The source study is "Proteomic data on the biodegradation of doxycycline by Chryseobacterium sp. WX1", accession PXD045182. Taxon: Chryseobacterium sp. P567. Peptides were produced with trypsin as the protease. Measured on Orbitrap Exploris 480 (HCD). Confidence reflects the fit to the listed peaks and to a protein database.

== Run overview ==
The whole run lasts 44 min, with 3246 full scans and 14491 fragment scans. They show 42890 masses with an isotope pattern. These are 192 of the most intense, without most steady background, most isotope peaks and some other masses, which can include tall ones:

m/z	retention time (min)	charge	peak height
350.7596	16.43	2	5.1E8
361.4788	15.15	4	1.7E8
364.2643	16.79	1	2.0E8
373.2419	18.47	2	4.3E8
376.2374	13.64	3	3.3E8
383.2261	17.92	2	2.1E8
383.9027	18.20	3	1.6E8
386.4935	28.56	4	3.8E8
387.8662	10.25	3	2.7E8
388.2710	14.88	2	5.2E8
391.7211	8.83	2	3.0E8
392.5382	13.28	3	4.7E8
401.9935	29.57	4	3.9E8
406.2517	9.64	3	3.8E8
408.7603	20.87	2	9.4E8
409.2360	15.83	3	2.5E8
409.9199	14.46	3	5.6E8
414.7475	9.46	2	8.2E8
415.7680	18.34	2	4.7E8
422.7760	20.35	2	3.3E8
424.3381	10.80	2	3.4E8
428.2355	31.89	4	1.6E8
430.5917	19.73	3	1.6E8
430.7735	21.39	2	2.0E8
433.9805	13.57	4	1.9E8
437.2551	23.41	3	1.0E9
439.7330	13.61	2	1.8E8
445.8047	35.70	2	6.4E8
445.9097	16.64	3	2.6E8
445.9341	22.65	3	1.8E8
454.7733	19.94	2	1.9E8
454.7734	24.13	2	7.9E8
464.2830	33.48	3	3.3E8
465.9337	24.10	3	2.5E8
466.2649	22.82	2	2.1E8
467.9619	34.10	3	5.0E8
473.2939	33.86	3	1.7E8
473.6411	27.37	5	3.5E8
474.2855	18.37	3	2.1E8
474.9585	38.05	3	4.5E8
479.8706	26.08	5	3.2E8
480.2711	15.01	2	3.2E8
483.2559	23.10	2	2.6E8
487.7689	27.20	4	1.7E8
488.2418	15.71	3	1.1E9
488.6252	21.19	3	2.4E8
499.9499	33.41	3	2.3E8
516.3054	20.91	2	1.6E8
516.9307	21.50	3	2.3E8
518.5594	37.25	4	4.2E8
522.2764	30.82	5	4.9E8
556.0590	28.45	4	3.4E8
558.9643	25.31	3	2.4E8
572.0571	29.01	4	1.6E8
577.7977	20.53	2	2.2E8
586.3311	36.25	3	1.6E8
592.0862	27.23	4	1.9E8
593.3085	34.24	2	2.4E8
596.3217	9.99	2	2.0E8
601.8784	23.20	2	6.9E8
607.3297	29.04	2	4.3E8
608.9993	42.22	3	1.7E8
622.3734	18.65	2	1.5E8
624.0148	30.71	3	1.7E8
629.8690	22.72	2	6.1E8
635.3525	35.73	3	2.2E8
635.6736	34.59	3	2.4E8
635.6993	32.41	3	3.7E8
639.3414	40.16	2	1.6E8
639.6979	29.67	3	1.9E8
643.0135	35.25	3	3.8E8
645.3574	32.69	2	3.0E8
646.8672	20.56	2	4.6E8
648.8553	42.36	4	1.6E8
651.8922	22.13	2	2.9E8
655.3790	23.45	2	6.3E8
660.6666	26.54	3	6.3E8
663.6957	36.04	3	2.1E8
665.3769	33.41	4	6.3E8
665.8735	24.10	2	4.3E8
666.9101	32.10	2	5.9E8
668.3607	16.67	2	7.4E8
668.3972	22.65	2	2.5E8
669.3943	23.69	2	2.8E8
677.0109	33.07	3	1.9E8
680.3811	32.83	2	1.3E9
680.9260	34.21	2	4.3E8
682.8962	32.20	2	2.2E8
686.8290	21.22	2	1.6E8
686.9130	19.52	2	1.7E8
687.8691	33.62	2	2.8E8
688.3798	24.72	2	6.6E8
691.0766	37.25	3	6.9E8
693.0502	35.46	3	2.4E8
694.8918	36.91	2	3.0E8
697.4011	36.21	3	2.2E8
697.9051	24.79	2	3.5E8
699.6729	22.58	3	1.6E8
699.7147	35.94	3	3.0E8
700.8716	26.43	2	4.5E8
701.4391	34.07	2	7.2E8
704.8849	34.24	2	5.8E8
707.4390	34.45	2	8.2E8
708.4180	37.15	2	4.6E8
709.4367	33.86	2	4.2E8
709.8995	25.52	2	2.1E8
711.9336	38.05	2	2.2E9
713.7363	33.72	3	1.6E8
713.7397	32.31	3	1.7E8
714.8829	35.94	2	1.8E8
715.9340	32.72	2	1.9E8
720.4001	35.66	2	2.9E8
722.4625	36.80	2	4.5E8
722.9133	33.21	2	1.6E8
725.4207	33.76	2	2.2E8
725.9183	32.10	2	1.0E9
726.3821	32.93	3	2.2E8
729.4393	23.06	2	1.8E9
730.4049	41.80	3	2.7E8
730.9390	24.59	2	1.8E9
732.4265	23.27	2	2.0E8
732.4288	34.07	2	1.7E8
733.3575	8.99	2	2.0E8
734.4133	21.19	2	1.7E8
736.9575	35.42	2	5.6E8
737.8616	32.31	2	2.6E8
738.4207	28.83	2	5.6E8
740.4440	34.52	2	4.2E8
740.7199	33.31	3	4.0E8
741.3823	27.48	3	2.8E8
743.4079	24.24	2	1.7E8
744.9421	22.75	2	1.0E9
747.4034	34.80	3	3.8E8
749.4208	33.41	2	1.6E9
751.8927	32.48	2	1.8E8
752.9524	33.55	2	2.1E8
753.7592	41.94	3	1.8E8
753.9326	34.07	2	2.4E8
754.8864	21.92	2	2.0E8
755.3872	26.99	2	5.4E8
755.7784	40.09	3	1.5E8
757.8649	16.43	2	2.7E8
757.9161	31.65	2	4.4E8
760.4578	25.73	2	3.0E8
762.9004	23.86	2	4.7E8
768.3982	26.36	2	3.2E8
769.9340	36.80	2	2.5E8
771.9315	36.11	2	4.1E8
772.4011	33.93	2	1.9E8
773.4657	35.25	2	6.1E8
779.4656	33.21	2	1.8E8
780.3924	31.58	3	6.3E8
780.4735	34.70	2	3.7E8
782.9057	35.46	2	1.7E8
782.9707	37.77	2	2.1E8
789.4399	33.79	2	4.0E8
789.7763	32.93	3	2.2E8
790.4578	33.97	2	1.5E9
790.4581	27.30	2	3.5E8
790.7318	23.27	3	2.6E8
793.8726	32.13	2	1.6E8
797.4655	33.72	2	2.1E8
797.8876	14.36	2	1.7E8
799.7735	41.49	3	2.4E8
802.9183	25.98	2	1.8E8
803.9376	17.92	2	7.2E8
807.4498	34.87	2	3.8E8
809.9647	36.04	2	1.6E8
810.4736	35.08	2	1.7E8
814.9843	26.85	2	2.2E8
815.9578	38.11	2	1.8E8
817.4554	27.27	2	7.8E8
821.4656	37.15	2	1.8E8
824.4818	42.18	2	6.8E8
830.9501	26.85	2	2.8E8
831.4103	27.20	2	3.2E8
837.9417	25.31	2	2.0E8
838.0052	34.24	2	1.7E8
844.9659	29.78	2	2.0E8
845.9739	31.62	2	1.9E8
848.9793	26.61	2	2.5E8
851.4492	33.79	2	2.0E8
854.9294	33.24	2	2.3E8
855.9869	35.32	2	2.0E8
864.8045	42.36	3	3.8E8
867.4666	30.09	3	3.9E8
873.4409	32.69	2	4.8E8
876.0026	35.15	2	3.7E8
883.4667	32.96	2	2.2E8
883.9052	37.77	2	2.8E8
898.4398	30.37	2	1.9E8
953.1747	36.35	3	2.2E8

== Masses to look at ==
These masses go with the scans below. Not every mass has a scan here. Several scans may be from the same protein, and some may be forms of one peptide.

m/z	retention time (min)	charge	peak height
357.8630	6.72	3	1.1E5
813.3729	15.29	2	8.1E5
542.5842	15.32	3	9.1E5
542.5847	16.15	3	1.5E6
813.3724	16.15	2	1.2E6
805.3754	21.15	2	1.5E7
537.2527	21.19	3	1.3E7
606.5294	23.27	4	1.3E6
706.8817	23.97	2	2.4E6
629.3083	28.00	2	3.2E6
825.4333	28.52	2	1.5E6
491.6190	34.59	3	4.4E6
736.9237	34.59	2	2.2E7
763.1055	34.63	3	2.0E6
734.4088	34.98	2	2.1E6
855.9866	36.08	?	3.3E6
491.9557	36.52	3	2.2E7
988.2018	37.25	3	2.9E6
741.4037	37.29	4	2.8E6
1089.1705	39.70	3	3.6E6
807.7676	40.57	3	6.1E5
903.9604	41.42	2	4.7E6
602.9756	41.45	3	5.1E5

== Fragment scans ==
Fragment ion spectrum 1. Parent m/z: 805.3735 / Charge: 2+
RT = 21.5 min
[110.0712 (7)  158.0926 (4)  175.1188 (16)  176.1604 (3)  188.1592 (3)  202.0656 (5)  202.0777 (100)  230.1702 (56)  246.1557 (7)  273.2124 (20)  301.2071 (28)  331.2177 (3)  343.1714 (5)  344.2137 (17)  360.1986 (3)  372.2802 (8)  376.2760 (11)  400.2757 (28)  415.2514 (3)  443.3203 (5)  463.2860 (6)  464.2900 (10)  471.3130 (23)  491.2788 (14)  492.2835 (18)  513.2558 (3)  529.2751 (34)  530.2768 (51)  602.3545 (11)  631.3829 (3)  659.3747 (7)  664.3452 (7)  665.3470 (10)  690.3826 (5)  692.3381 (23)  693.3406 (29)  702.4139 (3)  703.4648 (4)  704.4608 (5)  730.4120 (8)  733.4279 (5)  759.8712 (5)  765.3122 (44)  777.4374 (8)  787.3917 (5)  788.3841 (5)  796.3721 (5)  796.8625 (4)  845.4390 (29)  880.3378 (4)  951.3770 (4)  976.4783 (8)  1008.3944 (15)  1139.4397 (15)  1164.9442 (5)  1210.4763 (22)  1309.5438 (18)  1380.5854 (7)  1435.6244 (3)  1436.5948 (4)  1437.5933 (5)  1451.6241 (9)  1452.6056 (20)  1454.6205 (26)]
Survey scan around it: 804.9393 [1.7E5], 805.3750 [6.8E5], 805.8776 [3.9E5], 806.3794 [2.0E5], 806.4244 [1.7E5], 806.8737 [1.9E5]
Possible identities:
#1 (tmt)-AVAMGADMC(cam)NNAR	almost certain
Fragment ions: y1-NH3 at 158.0926, y1 at 175.1188, tag ion at 230.1702, y2 at 246.1557, a1 at 273.2124, b1 at 301.2071, y3-NH3 at 343.1714, y3 at 360.1986, a2 at 372.2802, b2 at 400.2757, a3 at 443.3203, b3 at 471.3130, b4 at 602.3545, a5 at 631.3829, b5 at 659.3747, a6 at 702.4139, b6 at 730.4120, y6 at 765.3122, prec-H2O 2+ at 796.3721, prec-NH3 2+ at 796.8625, b7 at 845.4390, y7 at 880.3378, y8 at 951.3770, b8 at 976.4783, y9 at 1008.3944, y10 at 1139.4397, y11 at 1210.4763, y12 at 1309.5438, b12 at 1435.6244

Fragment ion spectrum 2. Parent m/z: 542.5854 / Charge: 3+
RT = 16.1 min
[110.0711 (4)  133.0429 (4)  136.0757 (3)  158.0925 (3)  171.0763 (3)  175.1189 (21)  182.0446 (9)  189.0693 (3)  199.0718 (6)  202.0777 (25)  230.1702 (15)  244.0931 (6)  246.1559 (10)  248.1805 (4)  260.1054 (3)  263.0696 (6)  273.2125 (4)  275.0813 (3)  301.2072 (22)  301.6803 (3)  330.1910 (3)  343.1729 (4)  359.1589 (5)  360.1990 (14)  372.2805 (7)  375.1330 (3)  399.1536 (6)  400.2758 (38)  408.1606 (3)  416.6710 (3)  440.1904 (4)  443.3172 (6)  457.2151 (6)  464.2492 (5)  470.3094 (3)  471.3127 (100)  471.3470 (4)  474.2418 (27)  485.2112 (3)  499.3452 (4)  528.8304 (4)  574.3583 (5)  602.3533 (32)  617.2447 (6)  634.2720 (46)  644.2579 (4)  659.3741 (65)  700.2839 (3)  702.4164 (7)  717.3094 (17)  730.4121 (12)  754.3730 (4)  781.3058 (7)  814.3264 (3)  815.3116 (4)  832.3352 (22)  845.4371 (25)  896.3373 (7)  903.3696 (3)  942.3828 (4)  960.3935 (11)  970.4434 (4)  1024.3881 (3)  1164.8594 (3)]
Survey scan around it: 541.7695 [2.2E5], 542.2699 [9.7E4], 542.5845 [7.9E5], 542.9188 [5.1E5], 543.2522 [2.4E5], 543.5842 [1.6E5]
Against scan 1, the neutral mass is about 16.00 Da heavier. Recurring here: that scan's b3, b4, b5, b6, b7, y1, y2 and y3. Shifted by that mass: scan 1's y6 to 781.3058, y7 to 896.3373, y9 to 1024.3881.
Possible identities:
#1 (tmt)-AVAMGADM(ox)C(cam)NNAR	almost certain
Fragment ions: Imm-C(cam) at 133.0429, y1-NH3 at 158.0925, y1 at 175.1189, int MG at 189.0693, tag ion at 230.1702, int GAD at 244.0931, y2 at 246.1559, int AMG at 260.1054, int DM(ox) at 263.0696, a1 at 273.2125, int C(cam)N at 275.0813, b1 at 301.2072, y3-NH3 at 343.1729, y3 at 360.1990, a2 at 372.2805, int MGAD at 375.1330, b2 at 400.2758, a3 at 443.3172, y4-NH3 at 457.2151, b3 at 471.3127, y4 at 474.2418, a4 at 574.3583, b4 at 602.3533, y5-NH3 at 617.2447, y5 at 634.2720, b5 at 659.3741, a6 at 702.4164, y6-CH4SO at 717.3094, b6 at 730.4121, y6 at 781.3058, y7-CH4SO at 832.3352, b7 at 845.4371, y7 at 896.3373, y8-CH4SO at 903.3696, y9-CH4SO at 960.3935, y9 at 1024.3881

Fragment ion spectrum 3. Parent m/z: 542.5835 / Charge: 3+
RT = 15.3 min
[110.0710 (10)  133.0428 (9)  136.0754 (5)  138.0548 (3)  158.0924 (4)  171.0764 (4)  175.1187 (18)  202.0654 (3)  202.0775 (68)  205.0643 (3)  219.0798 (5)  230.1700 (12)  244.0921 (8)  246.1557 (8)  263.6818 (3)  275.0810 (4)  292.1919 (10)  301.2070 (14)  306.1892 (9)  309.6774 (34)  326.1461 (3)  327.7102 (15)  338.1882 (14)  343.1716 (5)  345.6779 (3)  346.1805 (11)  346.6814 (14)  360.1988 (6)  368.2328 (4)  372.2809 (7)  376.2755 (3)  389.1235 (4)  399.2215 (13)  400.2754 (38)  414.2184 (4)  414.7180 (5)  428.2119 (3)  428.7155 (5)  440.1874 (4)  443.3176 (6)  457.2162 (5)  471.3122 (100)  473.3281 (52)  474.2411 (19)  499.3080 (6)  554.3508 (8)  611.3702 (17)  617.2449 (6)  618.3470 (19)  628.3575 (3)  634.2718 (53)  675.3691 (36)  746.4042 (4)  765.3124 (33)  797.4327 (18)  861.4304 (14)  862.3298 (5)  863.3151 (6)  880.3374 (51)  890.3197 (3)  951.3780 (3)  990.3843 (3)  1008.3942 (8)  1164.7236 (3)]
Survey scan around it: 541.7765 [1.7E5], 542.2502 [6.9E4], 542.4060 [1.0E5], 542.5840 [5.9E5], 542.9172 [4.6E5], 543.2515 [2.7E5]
Same precursor as scan 2. A modification may sit on another residue here, which would move the fragments between the two sites. Recurring here: scan 2's b1, b2, b3, y1, y2, y3, y4 and y5.
Possible identities:
#1 (tmt)-AVAM(ox)GADMC(cam)NNAR	almost certain
Fragment ions: Imm-C(cam) at 133.0428, y1-NH3 at 158.0924, y1 at 175.1187, int M(ox)G at 205.0643, int AM(ox) at 219.0798, tag ion at 230.1700, int GAD at 244.0921, y2 at 246.1557, int C(cam)N at 275.0810, b1 at 301.2070, y3-NH3 at 343.1716, y3 at 360.1988, a2 at 372.2809, int C(cam)NN at 389.1235, b2 at 400.2754, a3 at 443.3176, y4-NH3 at 457.2162, b3 at 471.3122, y4 at 474.2411, b4-CH4SO at 554.3508, b5-CH4SO at 611.3702, y5-NH3 at 617.2449, b4 at 618.3470, y5 at 634.2718, b5 at 675.3691, b6 at 746.4042, y6 at 765.3124, b7-CH4SO at 797.4327, b7 at 861.4304, y7-H2O at 862.3298, y7-NH3 at 863.3151, y7 at 880.3374, y8 at 951.3780, y9-H2O at 990.3843, y9 at 1008.3942

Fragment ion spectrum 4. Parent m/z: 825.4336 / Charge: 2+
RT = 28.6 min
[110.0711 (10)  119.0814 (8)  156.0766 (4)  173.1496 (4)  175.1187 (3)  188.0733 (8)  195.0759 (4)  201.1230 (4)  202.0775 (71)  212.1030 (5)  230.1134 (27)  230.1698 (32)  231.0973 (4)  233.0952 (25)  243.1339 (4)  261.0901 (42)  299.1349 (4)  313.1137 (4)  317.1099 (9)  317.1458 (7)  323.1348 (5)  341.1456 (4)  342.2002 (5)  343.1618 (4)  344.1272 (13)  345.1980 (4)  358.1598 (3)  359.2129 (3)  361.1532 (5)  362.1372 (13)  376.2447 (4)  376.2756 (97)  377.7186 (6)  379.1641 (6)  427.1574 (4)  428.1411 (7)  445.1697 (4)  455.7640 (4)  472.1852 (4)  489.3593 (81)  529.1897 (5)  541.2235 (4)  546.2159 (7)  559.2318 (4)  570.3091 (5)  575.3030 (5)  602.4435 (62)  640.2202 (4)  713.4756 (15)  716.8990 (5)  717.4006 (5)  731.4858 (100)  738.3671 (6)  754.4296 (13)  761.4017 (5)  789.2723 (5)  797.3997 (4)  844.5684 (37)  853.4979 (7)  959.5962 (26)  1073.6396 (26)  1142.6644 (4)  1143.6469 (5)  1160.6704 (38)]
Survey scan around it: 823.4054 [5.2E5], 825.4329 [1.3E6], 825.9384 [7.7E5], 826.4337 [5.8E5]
Possible identities:
#1 METQSNDIEIIK(tmt)	almost certain
Fragment ions: int TQ-H2O at 212.1030, int TQ at 230.1134, tag ion at 230.1698, int ET at 231.0973, a2 at 233.0952, int IE at 243.1339, b2 at 261.0901, int TQS-H2O at 299.1349, int SND at 317.1099, int TQS at 317.1458, int NDI at 343.1618, b3-H2O at 344.1272, int DIE at 358.1598, b3 at 362.1372, y1 at 376.2756, int QSND at 445.1697, b4-H2O at 472.1852, y2 at 489.3593, y3 at 602.4435, y4-H2O at 713.4756, y4 at 731.4858, b7-NH3 at 789.2723, y5 at 844.5684, y6 at 959.5962, y7 at 1073.6396, y8-H2O at 1142.6644, y8-NH3 at 1143.6469, y8 at 1160.6704

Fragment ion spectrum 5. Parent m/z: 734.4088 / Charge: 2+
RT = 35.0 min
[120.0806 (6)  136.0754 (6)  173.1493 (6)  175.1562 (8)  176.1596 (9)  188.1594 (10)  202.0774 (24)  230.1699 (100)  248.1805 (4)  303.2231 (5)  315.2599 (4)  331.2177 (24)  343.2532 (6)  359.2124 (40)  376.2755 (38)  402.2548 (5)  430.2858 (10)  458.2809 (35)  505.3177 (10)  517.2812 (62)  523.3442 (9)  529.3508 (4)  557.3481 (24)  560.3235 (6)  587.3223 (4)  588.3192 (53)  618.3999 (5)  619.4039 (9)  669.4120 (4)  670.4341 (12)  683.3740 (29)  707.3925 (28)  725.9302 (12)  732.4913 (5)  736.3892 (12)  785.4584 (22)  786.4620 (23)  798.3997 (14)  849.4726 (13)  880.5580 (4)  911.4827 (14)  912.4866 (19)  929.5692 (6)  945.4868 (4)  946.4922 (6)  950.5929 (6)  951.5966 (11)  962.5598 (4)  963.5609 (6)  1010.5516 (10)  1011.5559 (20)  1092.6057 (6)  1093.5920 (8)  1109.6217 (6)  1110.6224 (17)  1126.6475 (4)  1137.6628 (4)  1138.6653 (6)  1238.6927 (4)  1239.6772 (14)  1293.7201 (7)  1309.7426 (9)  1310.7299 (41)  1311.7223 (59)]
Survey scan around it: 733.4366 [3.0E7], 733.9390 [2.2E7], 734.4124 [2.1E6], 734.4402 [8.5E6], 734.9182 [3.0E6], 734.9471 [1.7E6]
Possible identities:
#1 (tmt)-EVVLDC(cam)FK(tmt)	highly likely
Fragment ions: Imm-F at 120.0806, tag ion at 230.1699, a1 at 331.2177, b1 at 359.2124, y1 at 376.2755, a2 at 430.2858, b2 at 458.2809, y2 at 523.3442, a3 at 529.3508, b3 at 557.3481, b4 at 670.4341, y3 at 683.3740, b5 at 785.4584, y4 at 798.3997, y5 at 911.4827, b6 at 945.4868, y6 at 1010.5516, y7 at 1109.6217

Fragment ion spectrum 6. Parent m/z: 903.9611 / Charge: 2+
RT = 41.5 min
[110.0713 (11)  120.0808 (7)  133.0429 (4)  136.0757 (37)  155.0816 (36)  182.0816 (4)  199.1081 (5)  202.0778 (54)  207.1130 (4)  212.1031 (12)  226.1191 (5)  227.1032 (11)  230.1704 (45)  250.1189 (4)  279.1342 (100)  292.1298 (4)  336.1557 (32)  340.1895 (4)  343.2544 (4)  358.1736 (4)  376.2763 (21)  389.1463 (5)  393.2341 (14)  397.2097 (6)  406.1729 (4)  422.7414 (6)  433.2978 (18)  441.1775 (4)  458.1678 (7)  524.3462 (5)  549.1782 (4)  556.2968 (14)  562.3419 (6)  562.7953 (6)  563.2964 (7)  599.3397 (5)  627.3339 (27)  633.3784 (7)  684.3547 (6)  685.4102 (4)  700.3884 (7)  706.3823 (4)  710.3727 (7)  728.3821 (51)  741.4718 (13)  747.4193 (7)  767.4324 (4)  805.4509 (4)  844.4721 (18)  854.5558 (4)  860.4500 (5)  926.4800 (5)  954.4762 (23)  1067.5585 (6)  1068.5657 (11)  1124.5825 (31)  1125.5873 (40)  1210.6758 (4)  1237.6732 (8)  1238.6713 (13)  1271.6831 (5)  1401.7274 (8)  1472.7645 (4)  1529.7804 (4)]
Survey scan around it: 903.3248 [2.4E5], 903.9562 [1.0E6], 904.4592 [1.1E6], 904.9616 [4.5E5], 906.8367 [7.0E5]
Possible identities:
#1 (tmt)-YYATPELGLYAGPY	almost certain
Fragment ions: Imm-Y at 136.0757, int GP at 155.0816, y1 at 182.0816, int TP at 199.1081, int AGP at 226.1191, int PE at 227.1032, tag ion at 230.1704, y2 at 279.1342, int YAG at 292.1298, y3 at 336.1557, int PEL at 340.1895, b1 at 393.2341, int PELG at 397.2097, b2 at 556.2968, a3 at 599.3397, b3 at 627.3339, a4 at 700.3884, b4-H2O at 710.3727, b4 at 728.3821, a6 at 926.4800, b6 at 954.4762, b7 at 1067.5585, b8 at 1124.5825, b8 isotope at 1125.5873, b9 at 1237.6732

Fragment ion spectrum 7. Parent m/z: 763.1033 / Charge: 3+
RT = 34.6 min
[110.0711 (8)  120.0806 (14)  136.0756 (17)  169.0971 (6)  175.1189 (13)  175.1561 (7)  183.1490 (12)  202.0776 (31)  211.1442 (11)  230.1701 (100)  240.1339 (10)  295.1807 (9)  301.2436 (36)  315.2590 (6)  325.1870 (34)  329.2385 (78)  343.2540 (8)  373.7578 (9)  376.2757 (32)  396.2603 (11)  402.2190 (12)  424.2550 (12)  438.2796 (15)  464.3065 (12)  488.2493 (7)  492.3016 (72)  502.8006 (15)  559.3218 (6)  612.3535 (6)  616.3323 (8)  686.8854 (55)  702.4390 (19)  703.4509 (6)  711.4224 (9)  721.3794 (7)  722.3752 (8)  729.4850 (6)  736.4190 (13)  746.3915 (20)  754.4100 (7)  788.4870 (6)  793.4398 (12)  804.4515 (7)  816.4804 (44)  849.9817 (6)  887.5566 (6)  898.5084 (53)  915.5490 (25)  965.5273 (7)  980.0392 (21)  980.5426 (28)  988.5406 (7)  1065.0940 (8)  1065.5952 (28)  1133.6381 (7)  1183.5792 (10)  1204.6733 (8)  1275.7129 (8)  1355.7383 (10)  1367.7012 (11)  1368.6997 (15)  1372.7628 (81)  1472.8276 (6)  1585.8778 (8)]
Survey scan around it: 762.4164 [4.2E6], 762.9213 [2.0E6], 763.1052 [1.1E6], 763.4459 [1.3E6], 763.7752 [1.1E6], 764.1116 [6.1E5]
Possible identities:
#1 (tmt)-VYPLNVPAAEEETLRK(tmt)	almost certain
Fragment ions: Imm-Y at 136.0756, int PA at 169.0971, int PL-CO at 183.1490, int PL at 211.1442, tag ion at 230.1701, int PAA at 240.1339, a1 at 301.2436, int PLN at 325.1870, b1 at 329.2385, y4 2+ at 373.7578, y1 at 376.2757, int PLNV at 424.2550, y5 2+ at 438.2796, a2 at 464.3065, int YPLN at 488.2493, b2 at 492.3016, y6 2+ at 502.8006, y10 2+ at 686.8854, b4 at 702.4390, y4-NH3 at 729.4850, y11 2+ at 736.4190, a5 at 788.4870, y12 2+ at 793.4398, b5 at 816.4804, y13 2+ at 849.9817, a6 at 887.5566, y14 2+ at 898.5084, b6 at 915.5490, y15 2+ at 980.0392, y15 2+ isotope at 980.5426, y7 at 1133.6381, y8 at 1204.6733, y9 at 1275.7129, y10-NH3 at 1355.7383, y10 at 1372.7628, y12 at 1585.8778

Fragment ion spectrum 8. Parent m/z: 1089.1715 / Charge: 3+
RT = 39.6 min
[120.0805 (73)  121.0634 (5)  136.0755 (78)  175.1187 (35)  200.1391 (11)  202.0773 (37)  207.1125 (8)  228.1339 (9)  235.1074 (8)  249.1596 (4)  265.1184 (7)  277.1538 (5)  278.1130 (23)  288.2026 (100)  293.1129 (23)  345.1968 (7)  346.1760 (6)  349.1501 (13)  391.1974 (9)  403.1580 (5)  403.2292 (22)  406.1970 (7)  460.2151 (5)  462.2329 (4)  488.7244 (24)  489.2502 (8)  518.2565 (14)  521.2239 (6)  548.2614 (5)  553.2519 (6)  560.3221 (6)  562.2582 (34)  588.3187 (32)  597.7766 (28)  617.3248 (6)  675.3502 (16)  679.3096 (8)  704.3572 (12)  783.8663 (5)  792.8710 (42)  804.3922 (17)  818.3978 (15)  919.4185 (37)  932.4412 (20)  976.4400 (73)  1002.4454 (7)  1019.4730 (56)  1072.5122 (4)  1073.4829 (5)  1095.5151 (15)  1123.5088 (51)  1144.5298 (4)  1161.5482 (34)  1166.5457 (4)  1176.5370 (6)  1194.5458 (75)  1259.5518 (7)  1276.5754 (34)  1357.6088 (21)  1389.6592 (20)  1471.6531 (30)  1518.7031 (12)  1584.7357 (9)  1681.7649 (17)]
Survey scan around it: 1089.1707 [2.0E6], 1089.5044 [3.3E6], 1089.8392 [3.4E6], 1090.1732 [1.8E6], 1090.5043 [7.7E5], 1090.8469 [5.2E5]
Possible identities:
#1 (tmt)-DGSVSEDGFAYNIYELDAASNNSVDDIR	almost certain
Fragment ions: Imm-F at 120.0805, Imm-Y at 136.0755, y1 at 175.1187, int NI-CO at 200.1391, int AY-CO at 207.1125, int NI at 228.1339, int AY at 235.1074, int IY-CO at 249.1596, int YE-CO at 265.1184, int IY at 277.1538, int YN at 278.1130, y2 at 288.2026, int YE at 293.1129, b1 at 345.1968, int AYN at 349.1501, int YNI at 391.1974, int SNNS at 403.1580, y3 at 403.2292, int IYE at 406.1970, int AYNI at 462.2329, b3 at 489.2502, y4 at 518.2565, int YELD at 521.2239, a4 at 560.3221, b4 at 588.3187, y5 at 617.3248, b5 at 675.3502, y6 at 704.3572, b6 at 804.3922, y7 at 818.3978, b7 at 919.4185, y8 at 932.4412, b8 at 976.4400, y9-NH3 at 1002.4454, y9 at 1019.4730, y10-NH3 at 1073.4829, a9 at 1095.5151, b9 at 1123.5088, y11-NH3 at 1144.5298, y11 at 1161.5482, a10 at 1166.5457, b10-H2O at 1176.5370, b10 at 1194.5458, y12-NH3 at 1259.5518, y12 at 1276.5754, b11 at 1357.6088, y13 at 1389.6592, b12 at 1471.6531, y14 at 1518.7031, b13 at 1584.7357, y15 at 1681.7649

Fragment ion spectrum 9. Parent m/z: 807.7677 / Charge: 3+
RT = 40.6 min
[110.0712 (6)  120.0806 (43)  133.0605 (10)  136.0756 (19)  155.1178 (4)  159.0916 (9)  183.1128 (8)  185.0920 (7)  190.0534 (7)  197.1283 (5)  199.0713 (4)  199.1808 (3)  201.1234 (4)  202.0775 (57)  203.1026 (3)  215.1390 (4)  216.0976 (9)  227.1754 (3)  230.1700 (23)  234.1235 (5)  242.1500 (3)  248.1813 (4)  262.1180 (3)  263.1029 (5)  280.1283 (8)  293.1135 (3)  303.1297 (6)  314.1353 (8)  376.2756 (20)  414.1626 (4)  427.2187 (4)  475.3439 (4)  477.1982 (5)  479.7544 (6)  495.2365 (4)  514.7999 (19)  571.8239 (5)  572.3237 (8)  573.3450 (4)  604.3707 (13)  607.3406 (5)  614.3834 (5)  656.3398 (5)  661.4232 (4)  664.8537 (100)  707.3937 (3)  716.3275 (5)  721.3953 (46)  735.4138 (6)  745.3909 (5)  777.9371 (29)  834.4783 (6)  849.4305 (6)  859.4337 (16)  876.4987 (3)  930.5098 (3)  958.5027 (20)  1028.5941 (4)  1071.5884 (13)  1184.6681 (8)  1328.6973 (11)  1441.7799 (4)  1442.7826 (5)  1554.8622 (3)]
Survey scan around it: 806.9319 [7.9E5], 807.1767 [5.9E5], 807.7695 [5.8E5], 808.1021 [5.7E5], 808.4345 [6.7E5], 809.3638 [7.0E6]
Possible identities:
#1 (tmt)-RLDTVVDNADIIITTTGNFN	almost certain
Fragment ions: Imm-F at 120.0806, y1 at 133.0605, int TV-H2O at 183.1128, int TT-H2O at 185.0920, int IT-H2O at 197.1283, int II-CO at 199.1808, int TV at 201.1234, int TT at 203.1026, int IT at 215.1390, int II at 227.1754, tag ion at 230.1700, y2-H2O at 262.1180, y2-NH3 at 263.1029, y2 at 280.1283, b7 2+ at 514.7999, b8 2+ at 571.8239, b9 2+ at 607.3406, b3 at 614.3834, b10-NH3 2+ at 656.3398, b10 2+ at 664.8537, b11 2+ at 721.3953, b12 2+ at 777.9371, b13 2+ at 834.4783, b14-NH3 2+ at 876.4987, b7 at 1028.5941, b18 2+ at 1071.5884, b10 at 1328.6973, b11 at 1441.7799, b11 isotope at 1442.7826, b12 at 1554.8622

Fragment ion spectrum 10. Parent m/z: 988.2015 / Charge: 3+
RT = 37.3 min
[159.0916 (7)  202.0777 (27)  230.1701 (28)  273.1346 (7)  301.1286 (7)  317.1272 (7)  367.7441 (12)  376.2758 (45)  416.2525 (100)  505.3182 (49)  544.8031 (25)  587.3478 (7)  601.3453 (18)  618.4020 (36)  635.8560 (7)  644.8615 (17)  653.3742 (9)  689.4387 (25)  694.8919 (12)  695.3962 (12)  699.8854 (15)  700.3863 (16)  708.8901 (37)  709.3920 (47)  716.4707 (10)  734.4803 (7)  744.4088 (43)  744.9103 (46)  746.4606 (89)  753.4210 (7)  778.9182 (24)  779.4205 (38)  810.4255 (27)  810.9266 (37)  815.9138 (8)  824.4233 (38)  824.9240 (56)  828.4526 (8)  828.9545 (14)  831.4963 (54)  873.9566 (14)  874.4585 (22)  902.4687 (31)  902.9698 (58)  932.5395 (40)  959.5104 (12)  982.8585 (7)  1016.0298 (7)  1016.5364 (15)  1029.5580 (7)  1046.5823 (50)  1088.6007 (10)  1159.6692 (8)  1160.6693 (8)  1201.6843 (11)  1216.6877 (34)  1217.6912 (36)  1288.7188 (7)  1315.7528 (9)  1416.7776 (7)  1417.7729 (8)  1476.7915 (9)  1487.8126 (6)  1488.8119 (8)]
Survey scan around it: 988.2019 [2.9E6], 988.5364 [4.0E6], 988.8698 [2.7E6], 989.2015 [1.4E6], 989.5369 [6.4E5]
Possible identities:
#1 (tmt)-K(tmt)EN(deam)GAELSQAC(cam)VGINWGAIEK(tmt)	almost certain
Fragment ions: Imm-W at 159.0916, tag ion at 230.1701, int NW-CO at 273.1346, int NW at 301.1286, int C(cam)VG at 317.1272, y1 at 376.2758, b3 2+ at 416.2525, y2 at 505.3182, b6 2+ at 544.8031, b7 2+ at 601.3453, y3 at 618.4020, b8-H2O 2+ at 635.8560, b8 2+ at 644.8615, y4 at 689.4387, b9-H2O 2+ at 699.8854, b9-H2O 2+ isotope at 700.3863, b9 2+ at 708.8901, b9 2+ isotope at 709.3920, b2 at 716.4707, b10 2+ at 744.4088, b10 2+ isotope at 744.9103, y5 at 746.4606, b11-NH3 2+ at 815.9138, b11 2+ at 824.4233, b11 2+ isotope at 824.9240, b3 at 831.4963, b12 2+ at 873.9566, b12 2+ isotope at 874.4585, b13 2+ at 902.4687, b13 2+ isotope at 902.9698, y6 at 932.5395, b15 2+ at 1016.0298, b15 2+ isotope at 1016.5364, y7-NH3 at 1029.5580, y7 at 1046.5823, b6 at 1088.6007, y8 at 1159.6692, y8 isotope at 1160.6693, b7 at 1201.6843, y9 at 1216.6877, y9 isotope at 1217.6912, b8 at 1288.7188, y10 at 1315.7528, b9 at 1416.7776, b9 isotope at 1417.7729, b10 at 1487.8126, b10 isotope at 1488.8119

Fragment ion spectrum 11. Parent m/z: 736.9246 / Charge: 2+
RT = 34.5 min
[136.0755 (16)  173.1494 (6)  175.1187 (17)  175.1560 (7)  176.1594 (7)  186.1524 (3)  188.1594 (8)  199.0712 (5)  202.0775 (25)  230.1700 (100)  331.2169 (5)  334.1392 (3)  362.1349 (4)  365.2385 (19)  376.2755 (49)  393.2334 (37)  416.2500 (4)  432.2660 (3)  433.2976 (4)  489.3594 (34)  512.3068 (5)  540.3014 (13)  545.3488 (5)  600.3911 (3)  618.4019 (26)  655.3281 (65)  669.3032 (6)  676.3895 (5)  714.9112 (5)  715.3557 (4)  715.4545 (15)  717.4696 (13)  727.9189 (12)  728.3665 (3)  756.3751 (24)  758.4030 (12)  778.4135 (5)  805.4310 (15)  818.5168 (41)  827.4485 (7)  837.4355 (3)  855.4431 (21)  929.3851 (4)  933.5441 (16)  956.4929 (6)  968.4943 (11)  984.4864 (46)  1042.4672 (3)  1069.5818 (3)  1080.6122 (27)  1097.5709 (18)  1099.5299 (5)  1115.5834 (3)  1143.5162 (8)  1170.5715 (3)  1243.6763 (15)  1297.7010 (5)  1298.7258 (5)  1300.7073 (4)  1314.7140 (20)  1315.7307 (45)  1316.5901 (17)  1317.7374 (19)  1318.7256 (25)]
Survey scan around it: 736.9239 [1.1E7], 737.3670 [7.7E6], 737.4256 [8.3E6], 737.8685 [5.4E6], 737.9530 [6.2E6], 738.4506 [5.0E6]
Possible identities:
#1 (tmt)-YFDTVEIK(tmt)	almost certain
Fragment ions: Imm-Y at 136.0755, tag ion at 230.1700, a1 at 365.2385, y1 at 376.2755, b1 at 393.2334, y2 at 489.3594, a2 at 512.3068, b2 at 540.3014, y3-H2O at 600.3911, y3 at 618.4019, b3 at 655.3281, y4 at 717.4696, prec-H2O 2+ at 727.9189, b4 at 756.3751, y5 at 818.5168, a5 at 827.4485, b5-H2O at 837.4355, b5 at 855.4431, y6 at 933.5441, a6 at 956.4929, b6 at 984.4864, a7 at 1069.5818, y7 at 1080.6122, b7 at 1097.5709
Likely interfering peptide: (tmt)-TTLMEYMAER/2 at m/z 737.37, with y1 at 175.1187, b2 at 432.2660, b3 at 545.3488, y5 at 669.3032, b4 at 676.3895, b5 at 805.4310, y7 at 929.3851, b6 at 968.4943, y8 at 1042.4672, b7 at 1099.5299, y9 at 1143.5162, b8 at 1170.5715

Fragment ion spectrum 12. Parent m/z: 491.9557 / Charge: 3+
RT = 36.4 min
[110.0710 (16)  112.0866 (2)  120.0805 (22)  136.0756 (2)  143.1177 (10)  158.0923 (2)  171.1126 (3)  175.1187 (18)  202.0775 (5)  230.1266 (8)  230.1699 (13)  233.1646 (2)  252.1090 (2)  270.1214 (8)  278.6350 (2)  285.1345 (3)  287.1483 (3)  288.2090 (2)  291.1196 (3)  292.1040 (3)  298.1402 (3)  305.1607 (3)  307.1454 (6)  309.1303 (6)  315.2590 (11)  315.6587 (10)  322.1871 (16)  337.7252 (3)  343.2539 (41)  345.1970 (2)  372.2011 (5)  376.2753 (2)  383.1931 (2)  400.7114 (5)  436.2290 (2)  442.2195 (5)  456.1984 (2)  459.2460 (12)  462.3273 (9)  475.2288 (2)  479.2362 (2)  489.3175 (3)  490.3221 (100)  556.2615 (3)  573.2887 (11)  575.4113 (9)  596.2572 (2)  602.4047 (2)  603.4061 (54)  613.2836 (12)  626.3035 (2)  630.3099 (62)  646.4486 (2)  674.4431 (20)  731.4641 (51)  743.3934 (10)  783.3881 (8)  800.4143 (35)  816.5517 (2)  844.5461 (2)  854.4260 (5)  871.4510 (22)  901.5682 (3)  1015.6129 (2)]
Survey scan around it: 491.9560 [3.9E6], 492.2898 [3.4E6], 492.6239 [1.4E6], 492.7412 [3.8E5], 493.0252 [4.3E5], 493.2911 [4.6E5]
Possible identities:
#1 (tmt)-IFIAGLGNHFR	almost certain
Fragment ions: Imm-H at 110.0710, Imm-R-NH3 at 112.0866, Imm-F at 120.0805, int GL-CO at 143.1177, y1-NH3 at 158.0923, int GL at 171.1126, y1 at 175.1187, y3 2+ at 230.1266, tag ion at 230.1699, int NH at 252.1090, y4-NH3 2+ at 278.6350, int HF at 285.1345, y4 2+ at 287.1483, y2-NH3 at 305.1607, y5-NH3 2+ at 307.1454, int GNH at 309.1303, a1 at 315.2590, y5 2+ at 315.6587, y2 at 322.1871, b1 at 343.2539, y6 2+ at 372.2011, y7 2+ at 400.7114, y8 2+ at 436.2290, y3-NH3 at 442.2195, int GNHF at 456.1984, y3 at 459.2460, a2 at 462.3273, b2 at 490.3221, y4-NH3 at 556.2615, y4 at 573.2887, a3 at 575.4113, b3 at 603.4061, y5-NH3 at 613.2836, y5 at 630.3099, a4 at 646.4486, b4 at 674.4431, b5 at 731.4641, y6 at 743.3934, y7-NH3 at 783.3881, y7 at 800.4143, a6 at 816.5517, b6 at 844.5461, y8-NH3 at 854.4260, y8 at 871.4510, b7 at 901.5682, b8 at 1015.6129

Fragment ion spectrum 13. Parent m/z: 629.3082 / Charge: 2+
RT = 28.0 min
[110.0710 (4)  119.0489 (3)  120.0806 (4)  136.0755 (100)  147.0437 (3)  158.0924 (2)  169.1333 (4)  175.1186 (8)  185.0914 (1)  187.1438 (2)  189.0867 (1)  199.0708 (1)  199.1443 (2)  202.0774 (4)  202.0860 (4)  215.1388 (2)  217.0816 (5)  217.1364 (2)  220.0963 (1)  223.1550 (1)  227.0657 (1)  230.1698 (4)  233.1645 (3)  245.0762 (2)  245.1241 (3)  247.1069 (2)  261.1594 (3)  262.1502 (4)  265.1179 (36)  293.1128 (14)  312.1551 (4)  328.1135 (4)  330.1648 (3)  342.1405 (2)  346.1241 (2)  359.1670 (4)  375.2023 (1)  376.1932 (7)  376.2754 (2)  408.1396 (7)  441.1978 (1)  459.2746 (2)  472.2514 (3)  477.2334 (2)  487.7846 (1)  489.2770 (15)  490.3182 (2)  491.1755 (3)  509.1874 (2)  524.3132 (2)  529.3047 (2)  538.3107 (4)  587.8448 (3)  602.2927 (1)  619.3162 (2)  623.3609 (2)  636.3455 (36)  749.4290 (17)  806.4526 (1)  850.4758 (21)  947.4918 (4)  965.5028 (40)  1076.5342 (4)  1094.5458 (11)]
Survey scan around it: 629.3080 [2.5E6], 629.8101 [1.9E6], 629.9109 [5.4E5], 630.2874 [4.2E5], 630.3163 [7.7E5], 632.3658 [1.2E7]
Possible identities:
#1 YEDTLFLNSR	almost certain
Fragment ions: Imm-F at 120.0806, Imm-Y at 136.0755, y1-NH3 at 158.0924, y1 at 175.1186, int TL-CO at 187.1438, int DT-CO at 189.0867, int DT-H2O at 199.0708, int TL at 215.1388, int DT at 217.0816, int ED-H2O at 227.0657, int LF-CO at 233.1645, int ED at 245.0762, y2-NH3 at 245.1241, int LF at 261.1594, y2 at 262.1502, a2 at 265.1179, b2 at 293.1128, int DTL-H2O at 312.1551, int EDT-H2O at 328.1135, int DTL at 330.1648, int EDT at 346.1241, y3-NH3 at 359.1670, int FLN at 375.2023, y3 at 376.1932, b3 at 408.1396, y4-NH3 at 472.2514, int DTLF at 477.2334, y4 at 489.2770, b4-H2O at 491.1755, b4 at 509.1874, y5-NH3 at 619.3162, y5 at 636.3455, y6 at 749.4290, y7 at 850.4758, y8-H2O at 947.4918, y8 at 965.5028, y9-H2O at 1076.5342, y9 at 1094.5458

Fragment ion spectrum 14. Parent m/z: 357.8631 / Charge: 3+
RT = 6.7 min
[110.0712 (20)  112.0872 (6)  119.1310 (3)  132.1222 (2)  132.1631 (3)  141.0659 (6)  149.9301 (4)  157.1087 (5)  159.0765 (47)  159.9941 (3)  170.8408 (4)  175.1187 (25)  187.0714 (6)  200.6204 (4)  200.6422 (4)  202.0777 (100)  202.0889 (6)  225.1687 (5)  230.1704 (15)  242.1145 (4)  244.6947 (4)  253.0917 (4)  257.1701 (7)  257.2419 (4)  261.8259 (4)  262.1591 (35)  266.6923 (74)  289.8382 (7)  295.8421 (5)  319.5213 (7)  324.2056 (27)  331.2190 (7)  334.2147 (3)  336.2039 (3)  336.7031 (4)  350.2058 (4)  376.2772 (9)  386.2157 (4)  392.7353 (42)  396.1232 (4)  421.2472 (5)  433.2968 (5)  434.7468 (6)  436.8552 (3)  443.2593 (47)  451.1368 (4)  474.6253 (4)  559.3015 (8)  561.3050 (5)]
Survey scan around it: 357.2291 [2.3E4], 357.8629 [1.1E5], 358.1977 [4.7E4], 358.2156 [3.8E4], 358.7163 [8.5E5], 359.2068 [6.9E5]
Possible identities: no reliable match

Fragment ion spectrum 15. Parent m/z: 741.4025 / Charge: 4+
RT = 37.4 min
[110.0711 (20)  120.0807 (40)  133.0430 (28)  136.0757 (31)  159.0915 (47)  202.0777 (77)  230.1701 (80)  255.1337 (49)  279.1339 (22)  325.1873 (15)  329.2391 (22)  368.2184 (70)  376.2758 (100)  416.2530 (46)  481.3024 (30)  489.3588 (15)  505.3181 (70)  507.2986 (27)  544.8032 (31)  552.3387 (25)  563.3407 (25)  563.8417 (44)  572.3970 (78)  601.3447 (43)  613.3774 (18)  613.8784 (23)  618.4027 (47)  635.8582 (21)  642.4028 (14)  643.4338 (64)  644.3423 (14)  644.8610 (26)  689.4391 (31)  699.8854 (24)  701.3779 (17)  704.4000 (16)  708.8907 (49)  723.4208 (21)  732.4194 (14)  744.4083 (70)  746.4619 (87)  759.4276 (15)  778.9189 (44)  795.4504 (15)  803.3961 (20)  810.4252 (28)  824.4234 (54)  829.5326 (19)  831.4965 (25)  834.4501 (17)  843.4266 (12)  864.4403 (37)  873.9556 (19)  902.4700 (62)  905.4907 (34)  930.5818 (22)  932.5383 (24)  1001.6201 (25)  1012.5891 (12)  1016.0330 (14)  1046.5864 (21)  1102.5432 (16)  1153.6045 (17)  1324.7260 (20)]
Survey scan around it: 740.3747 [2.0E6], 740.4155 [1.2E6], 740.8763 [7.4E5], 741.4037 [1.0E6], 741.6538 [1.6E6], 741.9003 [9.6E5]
Same neutral mass as scan 10, in a different charge state and at about the same time. Shared peaks include that scan's b15 2+, y1, y2, y3, y4, y5, y6 and y7.
Possible identities:
#1 (tmt)-K(tmt)EN(deam)GAELSQAC(cam)VGINWGAIEK(tmt)	almost certain
Fragment ions: Imm-C(cam) at 133.0430, Imm-W at 159.0915, tag ion at 230.1701, y1 at 376.2758, b3 2+ at 416.2530, y2 at 505.3181, b6 2+ at 544.8032, b7 2+ at 601.3447, y3 at 618.4027, b8-H2O 2+ at 635.8582, b8 2+ at 644.8610, y4 at 689.4391, b9-H2O 2+ at 699.8854, b9 2+ at 708.8907, b10 2+ at 744.4083, y5 at 746.4619, b11 2+ at 824.4234, b3 at 831.4965, b12 2+ at 873.9556, b13 2+ at 902.4700, y6 at 932.5383, b15 2+ at 1016.0330, y7 at 1046.5864

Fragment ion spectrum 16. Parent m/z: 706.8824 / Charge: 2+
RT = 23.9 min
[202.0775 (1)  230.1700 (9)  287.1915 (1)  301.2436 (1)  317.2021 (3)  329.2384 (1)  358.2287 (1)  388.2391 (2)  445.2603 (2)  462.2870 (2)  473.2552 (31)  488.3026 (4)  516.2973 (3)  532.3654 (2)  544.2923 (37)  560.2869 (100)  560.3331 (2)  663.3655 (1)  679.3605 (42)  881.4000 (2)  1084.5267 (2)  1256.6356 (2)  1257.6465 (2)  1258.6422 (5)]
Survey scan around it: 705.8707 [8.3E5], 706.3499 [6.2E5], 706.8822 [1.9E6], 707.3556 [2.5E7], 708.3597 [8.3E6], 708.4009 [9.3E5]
Possible identities: unassigned

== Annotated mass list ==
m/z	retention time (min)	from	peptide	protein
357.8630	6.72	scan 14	unknown	-
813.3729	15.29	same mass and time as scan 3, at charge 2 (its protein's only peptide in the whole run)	(tmt)-AVAM(ox)GADMC(cam)NNAR	Glutamate synthase (A0A0N1KRS4) (rests on one peptide)
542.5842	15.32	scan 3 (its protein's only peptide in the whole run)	(tmt)-AVAM(ox)GADMC(cam)NNAR	Glutamate synthase (A0A0N1KRS4) (rests on one peptide)
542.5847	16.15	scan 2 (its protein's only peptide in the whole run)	(tmt)-AVAMGADM(ox)C(cam)NNAR	Glutamate synthase (A0A0N1KRS4) (rests on one peptide)
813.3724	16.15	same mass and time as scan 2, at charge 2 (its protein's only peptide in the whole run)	(tmt)-AVAMGADM(ox)C(cam)NNAR	Glutamate synthase (A0A0N1KRS4) (rests on one peptide)
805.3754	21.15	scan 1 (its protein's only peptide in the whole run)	(tmt)-AVAMGADMC(cam)NNAR	Glutamate synthase (A0A0N1KRS4) (rests on one peptide)
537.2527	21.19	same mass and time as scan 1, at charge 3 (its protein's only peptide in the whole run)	(tmt)-AVAMGADMC(cam)NNAR	Glutamate synthase (A0A0N1KRS4) (rests on one peptide)
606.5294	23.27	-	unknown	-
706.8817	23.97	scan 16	unknown	-
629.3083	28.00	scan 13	YEDTLFLNSR	xerD
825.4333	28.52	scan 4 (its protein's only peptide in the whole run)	METQSNDIEIIK(tmt)	DinB family protein (A0A411DM62) (rests on one peptide)
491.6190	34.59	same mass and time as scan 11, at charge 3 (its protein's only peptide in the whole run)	(tmt)-YFDTVEIK(tmt)	Uridine phosphorylase (A0A1Z3VZK3) (rests on one peptide)
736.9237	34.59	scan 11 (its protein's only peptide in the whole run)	(tmt)-YFDTVEIK(tmt)	Uridine phosphorylase (A0A1Z3VZK3) (rests on one peptide)
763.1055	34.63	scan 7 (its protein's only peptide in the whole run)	(tmt)-VYPLNVPAAEEETLRK(tmt)	6-phosphofructokinase (A0A0N0ZZB5) (rests on one peptide)
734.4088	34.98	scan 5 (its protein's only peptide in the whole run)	(tmt)-EVVLDC(cam)FK(tmt)	AraC family transcriptional regulator (A0A411DIA3) (rests on one peptide)
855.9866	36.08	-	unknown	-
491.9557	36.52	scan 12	(tmt)-IFIAGLGNHFR	dnaX
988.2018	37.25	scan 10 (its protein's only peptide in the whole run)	(tmt)-K(tmt)EN(deam)GAELSQAC(cam)VGINWGAIEK(tmt)	TerD family protein (A0A411DPV6) (rests on one peptide)
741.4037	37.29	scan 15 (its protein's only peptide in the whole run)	(tmt)-K(tmt)EN(deam)GAELSQAC(cam)VGINWGAIEK(tmt)	TerD family protein (A0A411DPV6) (rests on one peptide)
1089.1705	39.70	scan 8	(tmt)-DGSVSEDGFAYNIYELDAASNNSVDDIR	dnaX
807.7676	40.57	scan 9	(tmt)-RLDTVVDNADIIITTTGNFN	ahcY
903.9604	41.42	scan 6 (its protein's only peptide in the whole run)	(tmt)-YYATPELGLYAGPY	PorT family protein (A0A411DII0) (rests on one peptide)
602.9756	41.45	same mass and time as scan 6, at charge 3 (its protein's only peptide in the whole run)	(tmt)-YYATPELGLYAGPY	PorT family protein (A0A411DII0) (rests on one peptide)

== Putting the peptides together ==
- Scans 8 and 12: 2 peptides of DNA polymerase III subunit gamma/tau (dnaX, A0A1Z3VZI7, Chryseobacterium indologenes). These scans cover residues 67-94 and 269-279 of its 361 residues.